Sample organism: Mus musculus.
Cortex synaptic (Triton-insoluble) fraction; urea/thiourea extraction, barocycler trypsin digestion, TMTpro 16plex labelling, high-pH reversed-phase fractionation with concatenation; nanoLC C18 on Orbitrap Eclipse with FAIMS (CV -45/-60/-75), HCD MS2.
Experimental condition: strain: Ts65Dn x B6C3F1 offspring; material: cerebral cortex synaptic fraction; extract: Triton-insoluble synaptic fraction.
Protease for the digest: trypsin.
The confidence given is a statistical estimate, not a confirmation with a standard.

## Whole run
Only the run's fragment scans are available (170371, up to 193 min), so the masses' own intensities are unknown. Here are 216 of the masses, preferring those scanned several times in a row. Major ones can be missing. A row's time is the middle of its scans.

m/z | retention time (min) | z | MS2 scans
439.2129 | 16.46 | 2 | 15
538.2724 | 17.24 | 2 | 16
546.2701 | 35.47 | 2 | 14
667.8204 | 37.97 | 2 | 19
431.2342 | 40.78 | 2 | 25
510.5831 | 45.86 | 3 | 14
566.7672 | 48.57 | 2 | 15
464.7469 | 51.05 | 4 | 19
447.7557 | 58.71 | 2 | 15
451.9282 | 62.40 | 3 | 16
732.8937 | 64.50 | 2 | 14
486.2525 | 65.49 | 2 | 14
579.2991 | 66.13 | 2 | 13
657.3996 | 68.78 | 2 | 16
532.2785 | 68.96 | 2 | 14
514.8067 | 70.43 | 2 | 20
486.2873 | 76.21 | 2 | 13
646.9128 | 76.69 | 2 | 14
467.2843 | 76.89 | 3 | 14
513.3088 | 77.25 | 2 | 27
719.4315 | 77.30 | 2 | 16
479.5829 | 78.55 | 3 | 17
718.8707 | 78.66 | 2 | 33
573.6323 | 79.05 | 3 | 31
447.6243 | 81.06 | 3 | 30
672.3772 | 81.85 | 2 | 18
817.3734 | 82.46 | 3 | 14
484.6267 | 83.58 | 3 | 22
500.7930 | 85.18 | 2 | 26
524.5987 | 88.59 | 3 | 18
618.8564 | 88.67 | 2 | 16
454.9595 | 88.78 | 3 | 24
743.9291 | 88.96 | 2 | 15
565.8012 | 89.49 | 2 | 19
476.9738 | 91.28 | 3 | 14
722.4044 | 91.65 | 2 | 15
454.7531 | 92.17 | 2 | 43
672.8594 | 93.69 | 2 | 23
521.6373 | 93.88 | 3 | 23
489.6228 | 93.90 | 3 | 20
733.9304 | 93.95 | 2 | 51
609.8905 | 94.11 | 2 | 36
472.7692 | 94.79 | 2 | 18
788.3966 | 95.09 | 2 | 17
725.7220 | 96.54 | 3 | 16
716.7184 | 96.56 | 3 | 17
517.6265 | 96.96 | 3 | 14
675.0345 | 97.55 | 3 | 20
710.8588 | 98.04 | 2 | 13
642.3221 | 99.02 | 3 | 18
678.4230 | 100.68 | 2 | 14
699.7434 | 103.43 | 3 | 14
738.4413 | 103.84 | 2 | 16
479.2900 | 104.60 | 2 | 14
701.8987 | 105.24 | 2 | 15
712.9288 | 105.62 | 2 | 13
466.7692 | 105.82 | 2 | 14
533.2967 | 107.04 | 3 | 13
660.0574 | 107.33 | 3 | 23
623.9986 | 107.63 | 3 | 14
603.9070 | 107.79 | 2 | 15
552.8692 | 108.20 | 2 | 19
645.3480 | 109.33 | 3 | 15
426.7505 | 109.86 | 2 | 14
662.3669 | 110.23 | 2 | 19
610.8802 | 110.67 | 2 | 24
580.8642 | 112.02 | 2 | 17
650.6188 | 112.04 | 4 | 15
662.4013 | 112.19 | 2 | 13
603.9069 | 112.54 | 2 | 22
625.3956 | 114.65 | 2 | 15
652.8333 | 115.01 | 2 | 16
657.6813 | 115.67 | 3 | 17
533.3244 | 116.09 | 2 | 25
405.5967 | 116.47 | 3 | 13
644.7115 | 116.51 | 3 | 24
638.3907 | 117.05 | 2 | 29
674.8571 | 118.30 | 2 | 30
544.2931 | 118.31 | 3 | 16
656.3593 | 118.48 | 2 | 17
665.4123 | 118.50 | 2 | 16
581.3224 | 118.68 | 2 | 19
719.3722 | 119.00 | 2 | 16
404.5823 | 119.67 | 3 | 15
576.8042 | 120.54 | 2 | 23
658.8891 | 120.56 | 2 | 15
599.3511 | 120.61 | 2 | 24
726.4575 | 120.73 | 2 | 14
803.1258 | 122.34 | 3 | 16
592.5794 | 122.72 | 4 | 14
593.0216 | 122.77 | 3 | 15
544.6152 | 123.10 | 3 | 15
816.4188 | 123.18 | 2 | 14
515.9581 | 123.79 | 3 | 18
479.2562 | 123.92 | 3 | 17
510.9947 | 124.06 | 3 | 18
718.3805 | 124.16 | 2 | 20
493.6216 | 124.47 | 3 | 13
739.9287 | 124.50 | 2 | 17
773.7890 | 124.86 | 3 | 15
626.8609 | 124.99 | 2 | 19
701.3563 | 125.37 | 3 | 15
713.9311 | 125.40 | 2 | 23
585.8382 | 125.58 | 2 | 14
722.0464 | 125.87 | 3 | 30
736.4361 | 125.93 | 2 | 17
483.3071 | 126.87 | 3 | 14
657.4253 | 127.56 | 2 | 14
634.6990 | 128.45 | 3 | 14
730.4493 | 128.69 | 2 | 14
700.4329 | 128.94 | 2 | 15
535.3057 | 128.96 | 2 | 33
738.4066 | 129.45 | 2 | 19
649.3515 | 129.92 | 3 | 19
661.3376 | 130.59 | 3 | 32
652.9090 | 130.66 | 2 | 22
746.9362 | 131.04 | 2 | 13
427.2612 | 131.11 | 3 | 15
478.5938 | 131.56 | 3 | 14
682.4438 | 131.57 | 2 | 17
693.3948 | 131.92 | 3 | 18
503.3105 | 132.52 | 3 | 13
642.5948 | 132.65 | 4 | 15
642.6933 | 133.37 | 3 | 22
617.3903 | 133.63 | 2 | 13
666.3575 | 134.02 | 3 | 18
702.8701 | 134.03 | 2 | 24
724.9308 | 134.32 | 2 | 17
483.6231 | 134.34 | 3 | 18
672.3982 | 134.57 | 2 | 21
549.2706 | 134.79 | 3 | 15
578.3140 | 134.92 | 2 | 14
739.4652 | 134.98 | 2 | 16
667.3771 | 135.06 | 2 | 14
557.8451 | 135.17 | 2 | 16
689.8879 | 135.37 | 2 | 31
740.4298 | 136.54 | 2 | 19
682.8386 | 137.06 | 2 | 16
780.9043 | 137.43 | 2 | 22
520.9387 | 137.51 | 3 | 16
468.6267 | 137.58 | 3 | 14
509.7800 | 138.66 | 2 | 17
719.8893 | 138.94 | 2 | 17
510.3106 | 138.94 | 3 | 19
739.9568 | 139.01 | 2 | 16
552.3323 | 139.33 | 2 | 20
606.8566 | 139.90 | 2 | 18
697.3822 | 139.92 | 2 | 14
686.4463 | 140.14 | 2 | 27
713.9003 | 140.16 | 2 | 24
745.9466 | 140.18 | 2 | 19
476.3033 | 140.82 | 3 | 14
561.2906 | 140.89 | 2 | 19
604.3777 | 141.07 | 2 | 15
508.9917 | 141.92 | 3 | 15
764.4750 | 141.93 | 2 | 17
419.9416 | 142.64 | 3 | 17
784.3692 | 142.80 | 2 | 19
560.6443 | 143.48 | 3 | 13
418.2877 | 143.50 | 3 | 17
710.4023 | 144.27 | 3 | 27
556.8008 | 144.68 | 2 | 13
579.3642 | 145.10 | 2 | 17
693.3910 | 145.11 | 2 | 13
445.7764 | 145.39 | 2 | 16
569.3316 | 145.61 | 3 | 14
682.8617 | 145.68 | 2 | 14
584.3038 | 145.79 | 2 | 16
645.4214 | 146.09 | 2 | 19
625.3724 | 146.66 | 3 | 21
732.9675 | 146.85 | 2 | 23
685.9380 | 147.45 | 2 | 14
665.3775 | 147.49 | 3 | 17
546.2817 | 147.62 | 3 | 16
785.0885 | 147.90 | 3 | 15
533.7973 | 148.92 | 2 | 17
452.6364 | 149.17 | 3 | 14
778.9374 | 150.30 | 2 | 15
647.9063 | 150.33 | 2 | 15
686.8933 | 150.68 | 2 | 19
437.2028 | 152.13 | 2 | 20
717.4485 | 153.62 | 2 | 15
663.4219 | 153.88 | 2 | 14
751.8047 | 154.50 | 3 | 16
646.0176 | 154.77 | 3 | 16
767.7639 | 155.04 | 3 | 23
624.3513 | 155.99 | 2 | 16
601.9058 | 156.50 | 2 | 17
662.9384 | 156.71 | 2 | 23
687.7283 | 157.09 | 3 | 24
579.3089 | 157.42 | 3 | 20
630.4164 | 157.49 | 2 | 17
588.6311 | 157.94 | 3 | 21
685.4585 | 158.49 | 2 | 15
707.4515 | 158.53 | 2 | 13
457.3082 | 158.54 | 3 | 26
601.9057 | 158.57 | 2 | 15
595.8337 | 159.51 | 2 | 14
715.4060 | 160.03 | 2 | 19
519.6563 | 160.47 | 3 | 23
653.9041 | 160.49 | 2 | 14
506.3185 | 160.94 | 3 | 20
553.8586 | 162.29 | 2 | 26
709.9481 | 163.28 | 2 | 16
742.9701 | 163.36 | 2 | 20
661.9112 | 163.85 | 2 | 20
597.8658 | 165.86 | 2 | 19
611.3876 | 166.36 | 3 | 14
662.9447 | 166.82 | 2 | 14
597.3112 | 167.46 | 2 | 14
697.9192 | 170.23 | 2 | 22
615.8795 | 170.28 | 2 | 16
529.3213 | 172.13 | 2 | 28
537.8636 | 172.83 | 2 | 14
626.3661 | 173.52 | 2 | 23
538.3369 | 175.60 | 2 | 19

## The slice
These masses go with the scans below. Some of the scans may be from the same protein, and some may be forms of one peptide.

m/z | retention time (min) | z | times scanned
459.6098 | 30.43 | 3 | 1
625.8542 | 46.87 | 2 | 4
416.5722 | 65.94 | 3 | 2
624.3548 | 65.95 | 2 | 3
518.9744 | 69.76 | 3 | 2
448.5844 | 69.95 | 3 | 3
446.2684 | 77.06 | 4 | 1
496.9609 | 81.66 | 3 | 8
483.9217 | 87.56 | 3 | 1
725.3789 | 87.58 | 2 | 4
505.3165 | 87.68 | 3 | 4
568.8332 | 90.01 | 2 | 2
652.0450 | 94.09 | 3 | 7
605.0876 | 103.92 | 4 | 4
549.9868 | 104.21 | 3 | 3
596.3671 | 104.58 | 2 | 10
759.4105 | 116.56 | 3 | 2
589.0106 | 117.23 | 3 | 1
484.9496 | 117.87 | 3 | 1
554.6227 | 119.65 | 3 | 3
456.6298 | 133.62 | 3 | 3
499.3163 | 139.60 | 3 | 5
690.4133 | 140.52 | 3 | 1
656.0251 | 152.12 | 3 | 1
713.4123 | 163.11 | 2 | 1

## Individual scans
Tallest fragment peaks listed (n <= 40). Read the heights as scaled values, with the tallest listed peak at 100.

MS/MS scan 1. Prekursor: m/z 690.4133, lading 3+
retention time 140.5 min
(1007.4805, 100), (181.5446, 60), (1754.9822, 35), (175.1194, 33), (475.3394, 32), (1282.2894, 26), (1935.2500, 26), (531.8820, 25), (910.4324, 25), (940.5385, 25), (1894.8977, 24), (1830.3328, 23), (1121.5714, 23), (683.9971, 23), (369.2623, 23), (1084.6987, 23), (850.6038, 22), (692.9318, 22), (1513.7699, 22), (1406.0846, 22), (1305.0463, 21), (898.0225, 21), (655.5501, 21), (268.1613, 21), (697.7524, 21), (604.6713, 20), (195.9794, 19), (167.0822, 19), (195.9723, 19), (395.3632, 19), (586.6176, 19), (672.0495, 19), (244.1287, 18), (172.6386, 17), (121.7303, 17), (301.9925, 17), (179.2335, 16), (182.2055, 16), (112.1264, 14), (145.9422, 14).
Peak identities: 175.1194 y1, 910.4324 y8, 1007.4805 y9, 369.2623 b1²⁺, 850.6038 b2, 475.3394 b3²⁺, 531.8820 b4²⁺
Sequence: (+304.21)-K(+304.21)LVIPSELGYGER
Confidence in the match: 85%

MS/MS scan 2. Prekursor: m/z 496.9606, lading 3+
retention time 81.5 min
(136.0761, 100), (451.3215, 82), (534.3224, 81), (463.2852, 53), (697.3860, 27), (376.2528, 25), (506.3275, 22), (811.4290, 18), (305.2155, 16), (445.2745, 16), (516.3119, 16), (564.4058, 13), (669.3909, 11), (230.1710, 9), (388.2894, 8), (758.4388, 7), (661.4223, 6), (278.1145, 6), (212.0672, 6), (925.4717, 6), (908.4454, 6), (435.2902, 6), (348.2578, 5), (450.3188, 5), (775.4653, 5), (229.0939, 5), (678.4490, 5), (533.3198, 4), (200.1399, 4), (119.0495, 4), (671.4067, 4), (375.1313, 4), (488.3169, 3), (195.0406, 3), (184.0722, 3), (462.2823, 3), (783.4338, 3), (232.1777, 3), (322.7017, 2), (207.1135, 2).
Peak identities: 451.3215 y1, 564.4058 y2, 678.4490 y3, 376.2528 b1, 463.2852 b2, 534.3224 b3, 697.3860 b4, 811.4290 b5, 925.4717 b6, 661.4223 y3-NH3, 775.4653 y4-NH3, 445.2745 b2-H2O, 516.3119 b3-H2O, 908.4454 b6-NH3, 348.2578 a1, 435.2902 a2, 506.3275 a3, 669.3909 a4, 783.4338 a5, 229.0939 internal NN, 278.1145 internal YN, 136.0761 Y immonium, 305.2155 whole tag
Sequence: (+304.21)-ASAYNNLK(+304.21)
Confidence in the match: 99%

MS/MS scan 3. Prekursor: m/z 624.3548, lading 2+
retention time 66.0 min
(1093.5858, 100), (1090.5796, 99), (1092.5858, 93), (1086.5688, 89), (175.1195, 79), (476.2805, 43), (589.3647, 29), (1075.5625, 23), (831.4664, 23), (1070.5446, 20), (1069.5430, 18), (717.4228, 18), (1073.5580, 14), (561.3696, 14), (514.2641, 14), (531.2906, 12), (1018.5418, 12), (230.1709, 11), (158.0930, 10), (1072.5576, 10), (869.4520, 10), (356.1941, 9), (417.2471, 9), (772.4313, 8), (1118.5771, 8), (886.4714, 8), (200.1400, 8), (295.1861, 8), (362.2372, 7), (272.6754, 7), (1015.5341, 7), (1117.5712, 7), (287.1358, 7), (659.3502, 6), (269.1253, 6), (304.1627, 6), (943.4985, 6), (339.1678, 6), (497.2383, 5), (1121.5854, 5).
Peak identities: 175.1195 y1, 304.1627 y2, 417.2471 y3, 531.2906 y4, 659.3502 y5, 772.4313 y6, 886.4714 y7, 362.2372 b1, 476.2805 b2, 589.3647 b3, 717.4228 b4, 831.4664 b5, 158.0930 y1-NH3, 287.1358 y2-NH3, 514.2641 y4-NH3, 869.4520 y7-NH3, 561.3696 a3, 356.1941 internal NLQ
Sequence: (+304.21)-GNLQNLER
Confidence in the match: 99%

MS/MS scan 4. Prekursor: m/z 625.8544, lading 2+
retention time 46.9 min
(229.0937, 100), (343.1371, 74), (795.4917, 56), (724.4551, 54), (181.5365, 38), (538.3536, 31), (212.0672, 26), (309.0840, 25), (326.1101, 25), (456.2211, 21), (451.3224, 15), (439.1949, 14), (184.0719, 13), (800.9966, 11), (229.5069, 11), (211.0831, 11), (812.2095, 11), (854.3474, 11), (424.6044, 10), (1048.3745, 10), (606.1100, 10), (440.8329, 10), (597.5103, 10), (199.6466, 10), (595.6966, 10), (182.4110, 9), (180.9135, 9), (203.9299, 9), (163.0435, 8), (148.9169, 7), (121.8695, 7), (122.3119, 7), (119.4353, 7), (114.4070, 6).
Peak identities: 451.3224 y1, 538.3536 y2, 724.4551 y4, 795.4917 y5, 229.0937 b2, 343.1371 b3, 456.2211 b4, 211.0831 b2-H2O, 212.0672 b2-NH3, 326.1101 b3-NH3, 439.1949 b4-NH3
Sequence: NNNLAVSSK(+304.21)
Confidence in the match: 99%

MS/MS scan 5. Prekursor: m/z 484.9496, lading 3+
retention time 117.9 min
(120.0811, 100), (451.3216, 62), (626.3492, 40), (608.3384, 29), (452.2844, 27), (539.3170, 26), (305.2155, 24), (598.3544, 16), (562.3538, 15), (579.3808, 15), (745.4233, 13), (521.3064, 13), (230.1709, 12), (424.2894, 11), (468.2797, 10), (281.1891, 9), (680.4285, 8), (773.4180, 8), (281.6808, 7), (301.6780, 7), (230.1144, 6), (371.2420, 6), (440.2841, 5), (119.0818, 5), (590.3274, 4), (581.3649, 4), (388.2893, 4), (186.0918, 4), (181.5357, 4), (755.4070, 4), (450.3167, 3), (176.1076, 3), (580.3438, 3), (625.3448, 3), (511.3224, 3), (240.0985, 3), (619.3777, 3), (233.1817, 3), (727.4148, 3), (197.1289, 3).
Peak identities: 451.3216 y1, 579.3808 y2, 680.4285 y3, 452.2844 b1, 539.3170 b2, 626.3492 b3, 773.4180 b4, 562.3538 y2-NH3, 281.6808 y2-NH3²⁺, 521.3064 b2-H2O, 608.3384 b3-H2O, 755.4070 b4-H2O, 424.2894 a1, 511.3224 a2, 598.3544 a3, 745.4233 a4, 230.1144 internal TQ, 120.0811 F immonium, 305.2155 whole tag
Sequence: (+304.21)-FSSFTQK(+304.21)
Confidence in the match: 99%

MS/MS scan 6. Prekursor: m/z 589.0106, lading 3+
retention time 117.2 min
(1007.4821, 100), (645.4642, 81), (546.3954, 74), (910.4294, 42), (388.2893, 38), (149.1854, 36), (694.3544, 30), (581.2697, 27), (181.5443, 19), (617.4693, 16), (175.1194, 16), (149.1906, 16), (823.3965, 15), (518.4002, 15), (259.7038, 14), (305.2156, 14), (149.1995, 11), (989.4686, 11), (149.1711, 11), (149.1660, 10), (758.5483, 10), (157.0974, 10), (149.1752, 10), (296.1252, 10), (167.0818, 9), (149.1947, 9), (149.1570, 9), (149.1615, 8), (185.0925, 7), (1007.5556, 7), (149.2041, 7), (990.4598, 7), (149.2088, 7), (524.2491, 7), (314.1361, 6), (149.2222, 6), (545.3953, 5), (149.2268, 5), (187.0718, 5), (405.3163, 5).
Against scan 1, this peptide measures about 304.21 Da lighter. Recurring here: that scan's y1, y8 and y9. Shifted by that mass: that scan's b2 to 546.3954.
Peak identities: 175.1194 y1, 524.2491 y4, 581.2697 y5, 694.3544 y6, 823.3965 y7, 910.4294 y8, 1007.4821 y9, 546.3954 b2, 645.4642 b3, 758.5483 b4, 989.4686 y9-H2O, 990.4598 y9-NH3, 405.3163 a1, 518.4002 a2, 617.4693 a3, 157.0974 internal PS-CO, 167.0818 internal PS-H2O, 185.0925 internal PS, 187.0718 internal GE, 296.1252 internal PSE-H2O, 314.1361 internal PSE, 305.2156 whole tag
Sequence: K(+304.21)LVIPSELGYGER
Confidence in the match: 95%

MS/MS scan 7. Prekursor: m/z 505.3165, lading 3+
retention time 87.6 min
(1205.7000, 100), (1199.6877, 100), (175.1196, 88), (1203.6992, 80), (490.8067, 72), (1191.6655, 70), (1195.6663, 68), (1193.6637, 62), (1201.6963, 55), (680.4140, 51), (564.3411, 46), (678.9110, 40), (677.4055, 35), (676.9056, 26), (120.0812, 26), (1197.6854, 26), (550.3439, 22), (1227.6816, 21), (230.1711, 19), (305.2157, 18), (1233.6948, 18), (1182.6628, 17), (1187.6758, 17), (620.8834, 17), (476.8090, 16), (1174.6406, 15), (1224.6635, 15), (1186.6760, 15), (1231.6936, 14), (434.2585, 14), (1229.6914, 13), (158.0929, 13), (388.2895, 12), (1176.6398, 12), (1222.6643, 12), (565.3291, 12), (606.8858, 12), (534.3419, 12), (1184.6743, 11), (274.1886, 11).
Peak identities: 175.1196 y1, 274.1886 y2, 534.3419 y4, 434.2585 b1, 490.8067 b3²⁺, 564.3411 b4²⁺, 620.8834 b5²⁺, 158.0929 y1-NH3, 120.0812 F immonium, 305.2157 whole tag
Sequence: (+304.21)-ENK(+304.21)FIVR
Confidence in the match: 99%

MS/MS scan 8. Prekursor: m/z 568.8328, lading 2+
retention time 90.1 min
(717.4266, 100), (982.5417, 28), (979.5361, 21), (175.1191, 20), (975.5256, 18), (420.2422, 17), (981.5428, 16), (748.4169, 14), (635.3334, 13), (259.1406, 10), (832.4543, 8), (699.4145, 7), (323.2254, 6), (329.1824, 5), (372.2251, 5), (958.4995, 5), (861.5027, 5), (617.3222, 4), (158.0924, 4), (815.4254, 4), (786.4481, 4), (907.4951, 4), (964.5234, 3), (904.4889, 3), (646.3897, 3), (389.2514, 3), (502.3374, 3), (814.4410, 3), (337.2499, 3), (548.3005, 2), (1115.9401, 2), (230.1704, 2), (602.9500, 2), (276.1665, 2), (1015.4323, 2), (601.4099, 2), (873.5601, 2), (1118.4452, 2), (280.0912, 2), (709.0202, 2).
Peak identities: 175.1191 y1, 276.1665 y2, 389.2514 y3, 502.3374 y4, 646.3897 y6, 717.4266 y7, 420.2422 b1, 548.3005 b3, 635.3334 b4, 748.4169 b5, 861.5027 b6, 158.0924 y1-NH3, 259.1406 y2-NH3, 372.2251 y3-NH3, 699.4145 y7-H2O, 617.3222 b4-H2O, 329.1824 internal AGSL
Sequence: (+304.21)-N(+0.98)AGSLLTR
Confidence in the match: 99%

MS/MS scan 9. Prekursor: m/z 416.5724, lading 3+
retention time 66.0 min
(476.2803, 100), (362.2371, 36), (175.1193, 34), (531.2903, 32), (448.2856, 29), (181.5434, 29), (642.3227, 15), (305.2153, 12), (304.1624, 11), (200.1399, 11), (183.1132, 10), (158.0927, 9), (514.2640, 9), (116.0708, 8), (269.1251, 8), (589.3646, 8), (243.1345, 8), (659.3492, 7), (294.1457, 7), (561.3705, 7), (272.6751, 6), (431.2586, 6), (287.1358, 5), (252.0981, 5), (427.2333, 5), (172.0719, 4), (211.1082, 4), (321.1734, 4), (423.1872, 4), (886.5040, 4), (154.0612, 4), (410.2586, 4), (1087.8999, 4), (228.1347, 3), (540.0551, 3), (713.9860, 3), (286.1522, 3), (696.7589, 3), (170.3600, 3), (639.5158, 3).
Same neutral mass as scan 3, at another charge and at about the same time. Shared peaks include that scan's b1, b2, b3, y1, y2, y4 and y5.
Peak identities: 175.1193 y1, 304.1624 y2, 531.2903 y4, 659.3492 y5, 362.2371 b1, 476.2803 b2, 589.3646 b3, 158.0927 y1-NH3, 286.1522 y2-H2O, 287.1358 y2-NH3, 514.2640 y4-NH3, 642.3227 y5-NH3, 321.1734 y5-H2O²⁺, 448.2856 a2, 561.3705 a3, 200.1399 internal NL-CO, 228.1347 internal NL, 243.1345 internal LE, 305.2153 whole tag
Sequence: (+304.21)-GNLQNLER
Confidence in the match: 99%

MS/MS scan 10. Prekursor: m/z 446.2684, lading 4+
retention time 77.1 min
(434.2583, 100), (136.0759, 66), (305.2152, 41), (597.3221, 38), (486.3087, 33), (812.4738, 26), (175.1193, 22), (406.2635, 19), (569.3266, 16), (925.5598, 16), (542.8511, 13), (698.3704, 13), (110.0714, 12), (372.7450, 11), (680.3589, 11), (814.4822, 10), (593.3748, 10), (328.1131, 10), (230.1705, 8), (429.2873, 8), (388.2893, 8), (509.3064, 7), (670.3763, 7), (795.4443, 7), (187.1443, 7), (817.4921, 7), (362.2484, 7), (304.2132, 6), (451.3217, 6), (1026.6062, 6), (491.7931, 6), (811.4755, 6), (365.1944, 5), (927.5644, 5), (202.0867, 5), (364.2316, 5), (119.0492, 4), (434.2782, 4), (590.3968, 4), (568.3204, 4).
Peak identities: 175.1193 y1, 304.2132 y2²⁺, 372.7450 y3²⁺, 429.2873 y4²⁺, 486.3087 y5²⁺, 542.8511 y6²⁺, 593.3748 y7²⁺, 434.2583 b1, 597.3221 b2, 698.3704 b3, 590.3968 y2-NH3, 364.2316 y3-NH3²⁺, 680.3589 b3-H2O, 406.2635 a1, 569.3266 a2, 670.3763 a3, 365.1944 internal NIH, 110.0714 H immonium, 136.0759 Y immonium, 305.2152 whole tag
Sequence: (+304.21)-EYTINIHK(+304.21)R
Confidence in the match: 99%

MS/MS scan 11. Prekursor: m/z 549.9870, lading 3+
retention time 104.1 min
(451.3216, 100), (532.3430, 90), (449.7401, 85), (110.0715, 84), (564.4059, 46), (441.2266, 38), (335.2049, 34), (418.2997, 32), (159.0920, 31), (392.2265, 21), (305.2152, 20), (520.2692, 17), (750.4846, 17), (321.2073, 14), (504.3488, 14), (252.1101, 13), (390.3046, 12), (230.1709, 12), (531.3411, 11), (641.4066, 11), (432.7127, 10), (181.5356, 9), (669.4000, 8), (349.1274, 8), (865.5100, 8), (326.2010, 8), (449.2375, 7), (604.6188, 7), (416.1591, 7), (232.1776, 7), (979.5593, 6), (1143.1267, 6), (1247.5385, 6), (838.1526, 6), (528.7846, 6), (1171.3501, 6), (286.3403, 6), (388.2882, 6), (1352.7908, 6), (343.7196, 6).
Peak identities: 451.3216 y1, 564.4059 y2, 750.4846 y3, 865.5100 y4, 979.5593 y5, 418.2997 b1, 532.3430 b2, 669.4000 b3, 335.2049 b3²⁺, 392.2265 b4²⁺, 449.7401 b5²⁺, 326.2010 b3-H2O²⁺, 441.2266 b5-NH3²⁺, 390.3046 a1, 504.3488 a2, 641.4066 a3, 252.1101 internal NH, 416.1591 internal NDW, 110.0715 H immonium, 159.0920 W immonium, 305.2152 whole tag
Sequence: (+304.21)-LNHNDWIK(+304.21)
Confidence in the match: 99%

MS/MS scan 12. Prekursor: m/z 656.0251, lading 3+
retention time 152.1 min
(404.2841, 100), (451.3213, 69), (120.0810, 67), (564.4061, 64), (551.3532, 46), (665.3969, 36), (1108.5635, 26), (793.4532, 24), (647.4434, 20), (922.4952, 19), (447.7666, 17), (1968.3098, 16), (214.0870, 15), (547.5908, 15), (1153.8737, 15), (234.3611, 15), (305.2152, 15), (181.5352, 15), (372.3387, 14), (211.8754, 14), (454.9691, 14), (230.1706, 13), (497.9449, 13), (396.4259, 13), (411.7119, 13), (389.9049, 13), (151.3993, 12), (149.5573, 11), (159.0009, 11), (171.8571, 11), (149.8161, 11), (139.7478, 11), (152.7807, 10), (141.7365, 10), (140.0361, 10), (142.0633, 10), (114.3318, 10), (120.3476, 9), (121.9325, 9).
Peak identities: 451.3213 y1, 564.4061 y2, 404.2841 b1, 551.3532 b2, 665.3969 b3, 793.4532 b4, 922.4952 b5, 1108.5635 b7, 647.4434 y3-CH4SO, 120.0810 F immonium, 305.2152 whole tag
Sequence: (+304.21)-VFNQEGEFM(+15.99)LK(+304.21)
Confidence in the match: 99%

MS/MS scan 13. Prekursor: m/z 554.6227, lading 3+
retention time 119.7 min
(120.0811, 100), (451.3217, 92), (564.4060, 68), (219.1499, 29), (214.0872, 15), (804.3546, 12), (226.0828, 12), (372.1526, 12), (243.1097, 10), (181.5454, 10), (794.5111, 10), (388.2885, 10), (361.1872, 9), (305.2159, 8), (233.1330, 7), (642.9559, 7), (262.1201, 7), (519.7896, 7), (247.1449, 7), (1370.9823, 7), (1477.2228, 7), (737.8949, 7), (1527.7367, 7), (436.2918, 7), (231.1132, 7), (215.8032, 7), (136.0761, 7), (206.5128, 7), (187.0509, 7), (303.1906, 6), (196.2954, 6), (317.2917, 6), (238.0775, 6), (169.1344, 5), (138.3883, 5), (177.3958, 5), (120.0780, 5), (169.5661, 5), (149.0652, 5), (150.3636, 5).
Relative to scan 12, this peptide measures about 304.21 Da lighter. The peaks in common include that scan's y1 and y2. Shifted by that mass: that scan's b2 to 247.1449, b3 to 361.1872, b7 to 804.3546.
Peak identities: 451.3217 y1, 564.4060 y2, 247.1449 b2, 361.1872 b3, 804.3546 b7, 794.5111 y4-CH4SO, 219.1499 a2, 243.1097 internal NQ, 262.1201 internal FN, 372.1526 internal NQE, 120.0811 F immonium, 305.2159 whole tag
Sequence: VFNQEGEFM(+15.99)LK(+304.21)
Confidence in the match: 99%

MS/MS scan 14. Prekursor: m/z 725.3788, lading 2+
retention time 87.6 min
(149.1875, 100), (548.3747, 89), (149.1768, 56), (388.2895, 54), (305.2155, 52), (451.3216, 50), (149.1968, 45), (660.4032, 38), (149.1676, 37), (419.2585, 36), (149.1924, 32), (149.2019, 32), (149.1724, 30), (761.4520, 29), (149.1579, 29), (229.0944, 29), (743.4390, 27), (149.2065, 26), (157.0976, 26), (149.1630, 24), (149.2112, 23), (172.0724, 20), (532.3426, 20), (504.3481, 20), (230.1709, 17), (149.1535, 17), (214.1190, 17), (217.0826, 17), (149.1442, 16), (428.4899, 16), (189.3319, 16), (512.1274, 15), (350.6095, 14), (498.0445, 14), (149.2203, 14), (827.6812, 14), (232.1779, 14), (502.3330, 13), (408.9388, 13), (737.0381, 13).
Peak identities: 419.2585 b1, 532.3426 b2, 660.4032 b3, 761.4520 b4, 743.4390 b4-H2O, 504.3481 a2, 305.2155 whole tag
Sequence: (+304.21)-NLQTVNVDEN
Confidence in the match: 90%

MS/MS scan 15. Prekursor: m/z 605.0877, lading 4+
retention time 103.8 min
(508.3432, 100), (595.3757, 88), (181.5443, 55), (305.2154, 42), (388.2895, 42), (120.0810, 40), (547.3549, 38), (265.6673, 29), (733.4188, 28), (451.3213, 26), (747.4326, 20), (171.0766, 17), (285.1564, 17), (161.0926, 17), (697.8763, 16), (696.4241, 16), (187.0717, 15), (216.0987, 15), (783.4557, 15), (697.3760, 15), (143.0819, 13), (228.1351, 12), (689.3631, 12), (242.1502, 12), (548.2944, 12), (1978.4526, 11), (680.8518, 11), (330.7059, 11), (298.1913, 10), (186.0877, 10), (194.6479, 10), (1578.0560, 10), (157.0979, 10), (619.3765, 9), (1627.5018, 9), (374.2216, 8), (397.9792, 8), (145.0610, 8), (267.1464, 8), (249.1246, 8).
Peak identities: 451.3213 y1, 508.3432 y2, 595.3757 y3, 298.1913 y3²⁺, 696.4241 y4, 783.4557 y5, 547.3549 b2, 733.4188 b4, 548.2944 b7²⁺, 697.3760 b10²⁺, 265.6673 b2-NH3²⁺, 143.0819 internal AA, 145.0610 internal SG, 157.0979 internal GV, 186.0877 internal QG, 187.0717 internal GE, 216.0987 internal TN, 228.1351 internal NL, 242.1502 internal LQ, 249.1246 internal FT, 285.1564 internal QGV, 619.3765 internal K(+304.21)GE, 120.0810 F immonium, 305.2154 whole tag, 697.8763 b10²⁺ iso1
Sequence: NK(+304.21)GEFTNLQGVAASTSGK(+304.21)
Confidence in the match: 99%

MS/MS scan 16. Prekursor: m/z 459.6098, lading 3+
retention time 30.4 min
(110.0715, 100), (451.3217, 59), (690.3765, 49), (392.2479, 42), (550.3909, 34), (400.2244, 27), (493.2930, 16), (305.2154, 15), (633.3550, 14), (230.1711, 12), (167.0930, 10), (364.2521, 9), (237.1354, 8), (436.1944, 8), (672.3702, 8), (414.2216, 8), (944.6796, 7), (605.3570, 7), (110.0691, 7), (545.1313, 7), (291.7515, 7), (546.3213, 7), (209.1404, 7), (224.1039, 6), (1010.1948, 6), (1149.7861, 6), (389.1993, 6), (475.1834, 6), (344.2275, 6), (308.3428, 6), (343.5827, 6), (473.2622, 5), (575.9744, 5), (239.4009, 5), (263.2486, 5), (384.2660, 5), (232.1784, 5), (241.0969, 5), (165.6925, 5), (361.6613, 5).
Peak identities: 451.3217 y1, 550.3909 y2, 344.2275 y3²⁺, 493.2930 y7²⁺, 392.2479 b1, 546.3213 b3, 633.3550 b4, 690.3765 b5, 414.2216 b6²⁺, 672.3702 b5-H2O, 364.2521 a1, 605.3570 a4, 209.1404 internal HV-CO, 237.1354 internal HV, 436.1944 internal PGSGH, 110.0715 H immonium, 305.2154 whole tag
Sequence: (+304.21)-SPGSGHVK(+304.21)
Confidence in the match: 99%

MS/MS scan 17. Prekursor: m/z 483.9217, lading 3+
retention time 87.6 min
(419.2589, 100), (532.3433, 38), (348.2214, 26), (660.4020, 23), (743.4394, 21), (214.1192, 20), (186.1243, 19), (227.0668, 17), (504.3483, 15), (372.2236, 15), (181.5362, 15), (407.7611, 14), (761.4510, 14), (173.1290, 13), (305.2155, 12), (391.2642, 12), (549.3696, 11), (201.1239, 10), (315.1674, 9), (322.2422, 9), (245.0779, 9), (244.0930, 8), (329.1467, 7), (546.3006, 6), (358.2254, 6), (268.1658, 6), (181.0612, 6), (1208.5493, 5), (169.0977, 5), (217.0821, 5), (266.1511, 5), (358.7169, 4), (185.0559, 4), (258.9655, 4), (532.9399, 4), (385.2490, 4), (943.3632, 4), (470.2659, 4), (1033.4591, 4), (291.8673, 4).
Same neutral mass as scan 14, in a different charge state and at about the same time. The peaks in common include that scan's b1, b2, b3 and b4.
Peak identities: 419.2589 b1, 532.3433 b2, 660.4020 b3, 761.4510 b4, 244.0930 y2-H2O, 245.0779 y2-NH3, 743.4394 b4-H2O, 391.2642 a1, 504.3483 a2, 173.1290 internal TV-CO, 186.1243 internal VN-CO, 201.1239 internal TV, 214.1192 internal VN, 315.1674 internal TVN, 329.1467 internal NVD, 305.2155 whole tag
Sequence: (+304.21)-NLQTVNVDEN
Confidence in the match: 90%

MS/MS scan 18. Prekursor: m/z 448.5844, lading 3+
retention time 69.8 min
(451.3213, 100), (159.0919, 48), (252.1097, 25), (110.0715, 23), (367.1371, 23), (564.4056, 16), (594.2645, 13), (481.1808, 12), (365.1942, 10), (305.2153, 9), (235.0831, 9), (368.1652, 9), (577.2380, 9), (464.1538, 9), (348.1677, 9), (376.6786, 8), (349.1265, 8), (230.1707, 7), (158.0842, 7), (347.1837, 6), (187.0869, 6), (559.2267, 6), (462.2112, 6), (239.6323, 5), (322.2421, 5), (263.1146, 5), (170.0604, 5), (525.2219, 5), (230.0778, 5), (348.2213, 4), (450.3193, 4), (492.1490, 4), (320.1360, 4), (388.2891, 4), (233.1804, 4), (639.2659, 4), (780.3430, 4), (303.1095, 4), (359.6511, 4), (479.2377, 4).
Relative to scan 11, this peptide measures about 304.21 Da lighter. Shared peaks include that scan's y1 and y2. Shifted by that mass: scan 11's b3 to 365.1942.
Peak identities: 451.3213 y1, 564.4056 y2, 365.1942 b3, 479.2377 b4, 594.2645 b5, 780.3430 b6, 347.1837 b3-H2O, 348.1677 b3-NH3, 462.2112 b4-NH3, 577.2380 b5-NH3, 230.0778 internal ND, 252.1097 internal NH, 367.1371 internal HND, 481.1808 internal NHND, 110.0715 H immonium, 159.0919 W immonium, 305.2153 whole tag
Sequence: LNHNDWIK(+304.21)
Confidence in the match: 99%

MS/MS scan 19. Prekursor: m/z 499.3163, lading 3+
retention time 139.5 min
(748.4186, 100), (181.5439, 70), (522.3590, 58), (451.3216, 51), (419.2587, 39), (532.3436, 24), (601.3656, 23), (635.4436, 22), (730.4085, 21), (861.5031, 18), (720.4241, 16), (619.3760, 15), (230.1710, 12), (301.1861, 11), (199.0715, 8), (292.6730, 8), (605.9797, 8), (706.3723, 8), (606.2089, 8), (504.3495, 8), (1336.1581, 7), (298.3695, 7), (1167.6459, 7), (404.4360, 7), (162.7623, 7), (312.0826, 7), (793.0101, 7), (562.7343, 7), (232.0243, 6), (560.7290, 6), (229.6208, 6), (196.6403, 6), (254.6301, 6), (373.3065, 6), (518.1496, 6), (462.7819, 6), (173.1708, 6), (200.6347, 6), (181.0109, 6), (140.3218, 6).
Peak identities: 451.3216 y1, 522.3590 y2, 635.4436 y3, 419.2587 b1, 532.3436 b2, 619.3760 b3, 748.4186 b4, 861.5031 b5, 601.3656 b3-H2O, 730.4085 b4-H2O, 504.3495 a2, 720.4241 a4
Sequence: (+304.21)-NISEIIAK(+304.21)
Confidence in the match: 99%

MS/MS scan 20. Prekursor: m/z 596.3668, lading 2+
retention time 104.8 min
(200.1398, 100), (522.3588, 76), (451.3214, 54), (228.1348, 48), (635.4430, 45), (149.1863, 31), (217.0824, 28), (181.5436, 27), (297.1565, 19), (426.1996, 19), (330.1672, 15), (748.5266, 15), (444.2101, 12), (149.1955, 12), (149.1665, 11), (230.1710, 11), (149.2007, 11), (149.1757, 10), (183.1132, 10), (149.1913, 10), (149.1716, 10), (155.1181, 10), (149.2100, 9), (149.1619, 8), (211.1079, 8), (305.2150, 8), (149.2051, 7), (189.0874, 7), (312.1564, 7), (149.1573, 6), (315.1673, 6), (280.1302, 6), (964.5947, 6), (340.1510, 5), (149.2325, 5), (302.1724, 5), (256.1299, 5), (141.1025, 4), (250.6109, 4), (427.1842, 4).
Against scan 19, the neutral mass is about 304.21 Da lighter. Recurring here: scan 19's y1, y2 and y3. Moved by the same mass: scan 19's b2 to 228.1348, b3 to 315.1673, b4 to 444.2101.
Peak identities: 451.3214 y1, 522.3588 y2, 635.4430 y3, 748.5266 y4, 964.5947 y6, 228.1348 b2, 315.1673 b3, 444.2101 b4, 211.1079 b2-NH3, 297.1565 b3-H2O, 426.1996 b4-H2O, 427.1842 b4-NH3, 200.1398 a2, 189.0874 internal SE-CO, 217.0824 internal SE, 312.1564 internal ISE-H2O, 330.1672 internal ISE, 305.2150 whole tag
Sequence: NISEIIAK(+304.21)
Confidence in the match: 99%

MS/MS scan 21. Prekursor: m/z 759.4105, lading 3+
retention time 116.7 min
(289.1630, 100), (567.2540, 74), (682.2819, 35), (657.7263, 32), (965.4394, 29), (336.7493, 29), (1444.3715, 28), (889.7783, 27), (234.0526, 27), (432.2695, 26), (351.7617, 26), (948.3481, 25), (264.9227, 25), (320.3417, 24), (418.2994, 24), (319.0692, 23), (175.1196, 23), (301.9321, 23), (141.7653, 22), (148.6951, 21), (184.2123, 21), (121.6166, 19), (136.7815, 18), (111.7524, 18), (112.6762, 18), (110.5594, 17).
Peak identities: 175.1196 y1, 289.1630 y3, 567.2540 y5, 682.2819 y6, 965.4394 y9, 418.2994 b1
Sequence: (+304.21)-IFQK(+304.21)GESPVDYDGGR
Confidence in the match: 90%

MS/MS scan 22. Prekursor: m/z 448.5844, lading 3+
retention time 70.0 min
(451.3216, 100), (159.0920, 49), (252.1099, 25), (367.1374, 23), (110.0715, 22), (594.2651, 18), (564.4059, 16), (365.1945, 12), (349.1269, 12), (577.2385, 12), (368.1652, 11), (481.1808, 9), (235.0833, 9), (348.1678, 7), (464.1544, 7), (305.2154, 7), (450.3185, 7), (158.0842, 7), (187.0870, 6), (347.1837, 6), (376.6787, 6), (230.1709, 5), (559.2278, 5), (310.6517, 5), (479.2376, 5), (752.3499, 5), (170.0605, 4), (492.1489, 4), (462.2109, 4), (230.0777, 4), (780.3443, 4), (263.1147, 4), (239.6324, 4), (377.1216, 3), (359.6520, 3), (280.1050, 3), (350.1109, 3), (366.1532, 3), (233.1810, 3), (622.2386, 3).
The same precursor as scan 18 and at about the same time. The peaks in common include that scan's b3, b4, b5, b6, y1 and y2.
Peak identities: 451.3216 y1, 564.4059 y2, 365.1945 b3, 479.2376 b4, 594.2651 b5, 780.3443 b6, 347.1837 b3-H2O, 348.1678 b3-NH3, 462.2109 b4-NH3, 577.2385 b5-NH3, 752.3499 a6, 230.0777 internal ND, 252.1099 internal NH, 366.1532 internal NHN, 367.1374 internal HND, 481.1808 internal NHND, 110.0715 H immonium, 159.0920 W immonium, 305.2154 whole tag
Sequence: LNHNDWIK(+304.21)
Confidence in the match: 99%

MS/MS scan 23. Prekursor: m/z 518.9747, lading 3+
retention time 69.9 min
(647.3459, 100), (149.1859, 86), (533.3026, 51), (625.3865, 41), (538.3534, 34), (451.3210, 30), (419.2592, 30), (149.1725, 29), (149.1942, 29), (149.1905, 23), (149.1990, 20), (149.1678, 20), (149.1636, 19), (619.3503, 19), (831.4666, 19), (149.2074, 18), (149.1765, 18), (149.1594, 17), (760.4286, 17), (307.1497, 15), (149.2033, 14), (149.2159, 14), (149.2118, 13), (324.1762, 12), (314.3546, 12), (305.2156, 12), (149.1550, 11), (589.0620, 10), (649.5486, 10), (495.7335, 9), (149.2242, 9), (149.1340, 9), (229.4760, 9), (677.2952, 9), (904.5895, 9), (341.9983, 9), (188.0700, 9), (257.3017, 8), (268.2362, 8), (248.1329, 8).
Compared with scan 4, this peptide measures about 304.21 Da heavier. Recurring here: that scan's y1 and y2. Moved by the same mass: that scan's b2 to 533.3026, b3 to 647.3459, b4 to 760.4286.
Peak identities: 451.3210 y1, 538.3534 y2, 625.3865 y3, 419.2592 b1, 533.3026 b2, 647.3459 b3, 760.4286 b4, 831.4666 b5, 619.3503 a3, 305.2156 whole tag
Sequence: (+304.21)-NNNLAVSSK(+304.21)
Confidence in the match: 99%

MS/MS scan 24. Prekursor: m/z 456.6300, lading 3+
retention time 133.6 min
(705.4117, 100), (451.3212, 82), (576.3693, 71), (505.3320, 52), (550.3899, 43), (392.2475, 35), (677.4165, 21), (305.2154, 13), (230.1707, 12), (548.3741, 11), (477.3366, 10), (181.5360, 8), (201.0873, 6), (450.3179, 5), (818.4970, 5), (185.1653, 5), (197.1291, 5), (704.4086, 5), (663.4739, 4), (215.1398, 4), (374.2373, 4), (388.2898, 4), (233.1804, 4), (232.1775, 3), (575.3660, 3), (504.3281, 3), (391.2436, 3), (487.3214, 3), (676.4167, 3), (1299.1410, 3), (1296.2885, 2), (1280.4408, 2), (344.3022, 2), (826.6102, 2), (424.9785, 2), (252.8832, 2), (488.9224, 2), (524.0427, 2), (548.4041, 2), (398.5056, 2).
Peak identities: 451.3212 y1, 550.3899 y2, 663.4739 y3, 392.2475 b1, 505.3320 b2, 576.3693 b3, 705.4117 b4, 818.4970 b5, 487.3214 b2-H2O, 477.3366 a2, 548.3741 a3, 677.4165 a4, 201.0873 internal AE, 305.2154 whole tag
Sequence: (+304.21)-SLAEIVK(+304.21)
Confidence in the match: 99%

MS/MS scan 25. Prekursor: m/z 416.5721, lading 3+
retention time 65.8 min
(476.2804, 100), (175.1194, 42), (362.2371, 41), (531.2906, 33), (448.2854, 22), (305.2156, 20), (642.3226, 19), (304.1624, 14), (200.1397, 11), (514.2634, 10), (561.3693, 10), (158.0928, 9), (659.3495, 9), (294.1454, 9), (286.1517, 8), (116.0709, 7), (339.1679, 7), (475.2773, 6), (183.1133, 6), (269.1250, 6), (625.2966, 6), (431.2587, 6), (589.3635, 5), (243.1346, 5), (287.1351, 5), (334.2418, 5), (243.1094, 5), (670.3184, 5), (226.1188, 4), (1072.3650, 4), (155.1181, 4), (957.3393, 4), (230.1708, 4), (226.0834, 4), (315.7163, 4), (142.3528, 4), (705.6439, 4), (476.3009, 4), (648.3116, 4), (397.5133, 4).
Same neutral mass as scan 3, at another charge and at about the same time. Shared peaks include that scan's b1, b2, b3, y1, y2, y4 and y5.
Peak identities: 175.1194 y1, 304.1624 y2, 531.2906 y4, 659.3495 y5, 362.2371 b1, 476.2804 b2, 589.3635 b3, 158.0928 y1-NH3, 286.1517 y2-H2O, 287.1351 y2-NH3, 514.2634 y4-NH3, 642.3226 y5-NH3, 334.2418 a1, 448.2854 a2, 561.3693 a3, 243.1094 internal QN, 243.1346 internal LE, 305.2156 whole tag
Sequence: (+304.21)-GNLQNLER
Confidence in the match: 99%

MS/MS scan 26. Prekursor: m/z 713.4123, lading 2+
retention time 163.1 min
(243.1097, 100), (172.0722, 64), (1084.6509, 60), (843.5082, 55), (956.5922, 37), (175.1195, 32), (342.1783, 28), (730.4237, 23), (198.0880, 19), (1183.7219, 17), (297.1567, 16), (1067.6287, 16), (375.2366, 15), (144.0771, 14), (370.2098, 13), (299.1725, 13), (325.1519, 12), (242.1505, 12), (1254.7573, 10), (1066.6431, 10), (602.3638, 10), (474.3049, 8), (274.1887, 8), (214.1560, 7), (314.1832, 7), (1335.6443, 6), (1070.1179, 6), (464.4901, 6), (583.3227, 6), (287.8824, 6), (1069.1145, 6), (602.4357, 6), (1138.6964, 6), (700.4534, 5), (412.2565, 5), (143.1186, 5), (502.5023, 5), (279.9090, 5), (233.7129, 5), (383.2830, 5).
Peak identities: no assignments
Sequence: unknown

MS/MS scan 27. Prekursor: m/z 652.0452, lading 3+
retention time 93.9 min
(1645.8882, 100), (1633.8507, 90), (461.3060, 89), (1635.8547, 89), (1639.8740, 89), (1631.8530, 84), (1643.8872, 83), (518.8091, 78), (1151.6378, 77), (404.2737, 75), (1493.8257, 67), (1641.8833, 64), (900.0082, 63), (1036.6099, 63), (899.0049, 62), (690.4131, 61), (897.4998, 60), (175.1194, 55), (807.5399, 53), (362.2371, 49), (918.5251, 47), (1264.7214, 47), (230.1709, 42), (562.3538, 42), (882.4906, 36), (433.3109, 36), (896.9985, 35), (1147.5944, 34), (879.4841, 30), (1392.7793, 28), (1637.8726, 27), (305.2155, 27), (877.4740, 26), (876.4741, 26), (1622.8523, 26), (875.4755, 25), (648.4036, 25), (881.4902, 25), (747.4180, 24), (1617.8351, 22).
Peak identities: 175.1194 y1, 807.5399 y4, 404.2737 y4²⁺, 1036.6099 y6, 518.8091 y6²⁺, 1151.6378 y7, 1264.7214 y8, 1392.7793 y9, 1493.8257 y10, 747.4180 y10²⁺, 362.2371 b1, 461.3060 b2, 562.3538 b3, 690.4131 b4, 918.5251 b6, 1147.5944 b8, 433.3109 a2, 305.2155 whole tag
Sequence: (+304.21)-GVTQIDNDLK(+304.21)SR
Confidence in the match: 99%

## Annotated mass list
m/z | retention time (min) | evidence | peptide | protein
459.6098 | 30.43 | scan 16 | (+304.21)-SPGSGHVK(+304.21) | Trim2
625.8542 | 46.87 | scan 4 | NNNLAVSSK(+304.21) | Atp6v1c1
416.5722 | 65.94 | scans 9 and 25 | (+304.21)-GNLQNLER | Atp6v1c1
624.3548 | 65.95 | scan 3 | (+304.21)-GNLQNLER | Atp6v1c1
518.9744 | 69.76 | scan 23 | (+304.21)-NNNLAVSSK(+304.21) | Atp6v1c1
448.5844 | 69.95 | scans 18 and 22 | LNHNDWIK(+304.21) | Atp6v1c1
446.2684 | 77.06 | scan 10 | (+304.21)-EYTINIHK(+304.21)R | Rpl31
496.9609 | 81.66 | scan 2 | (+304.21)-ASAYNNLK(+304.21) | Atp6v1c1
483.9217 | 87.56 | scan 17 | (+304.21)-NLQTVNVDEN | Rpl31
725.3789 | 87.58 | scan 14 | (+304.21)-NLQTVNVDEN | Rpl31
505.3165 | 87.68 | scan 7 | (+304.21)-ENK(+304.21)FIVR | Atp6v1c1 (or a close relative)
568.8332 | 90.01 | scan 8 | (+304.21)-N(+0.98)AGSLLTR | Atp6v1c1
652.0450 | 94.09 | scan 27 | (+304.21)-GVTQIDNDLK(+304.21)SR | Atp6v1c1
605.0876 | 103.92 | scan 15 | NK(+304.21)GEFTNLQGVAASTSGK(+304.21) | Trim2
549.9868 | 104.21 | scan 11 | (+304.21)-LNHNDWIK(+304.21) | Atp6v1c1
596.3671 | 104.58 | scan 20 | NISEIIAK(+304.21) | Atp6v1c1
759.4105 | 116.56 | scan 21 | (+304.21)-IFQK(+304.21)GESPVDYDGGR | Pdia6
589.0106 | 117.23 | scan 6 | K(+304.21)LVIPSELGYGER | Fkbp2
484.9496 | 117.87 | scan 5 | (+304.21)-FSSFTQK(+304.21) | Cox7a2l
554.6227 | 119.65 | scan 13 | VFNQEGEFM(+15.99)LK(+304.21) | Trim2
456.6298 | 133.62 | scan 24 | (+304.21)-SLAEIVK(+304.21) | Atp6v1c1
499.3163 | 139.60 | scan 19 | (+304.21)-NISEIIAK(+304.21) | Atp6v1c1
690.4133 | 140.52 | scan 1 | (+304.21)-K(+304.21)LVIPSELGYGER | Fkbp2
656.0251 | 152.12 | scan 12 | (+304.21)-VFNQEGEFM(+15.99)LK(+304.21) | Trim2
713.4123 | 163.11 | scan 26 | unknown | -

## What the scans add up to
- Scans 2, 3, 4, 7, 8, 9, 11, 18, 19, 20, 22, 23, 24, 25 and 27: 9 peptides of V-type proton ATPase subunit C 1 (Atp6v1c1, Q9Z1G3). These scans cover residues 29-37, 120-155, 157-171, 192-199 and 243-249 of its 382 residues. 1 of the peptides could also come from a close relative.
- Scans 10, 14 and 17: 2 peptides of Large ribosomal subunit protein eL31 (Rpl31, P62900). These scans cover residues 24-32 and 116-125 of its 125 residues.
- Scans 12, 13, 15 and 16: 3 peptides of Tripartite motif-containing protein 2 (Trim2, Q9ESN6). These scans cover residues 440-447, 482-499 and 648-658 of its 744 residues.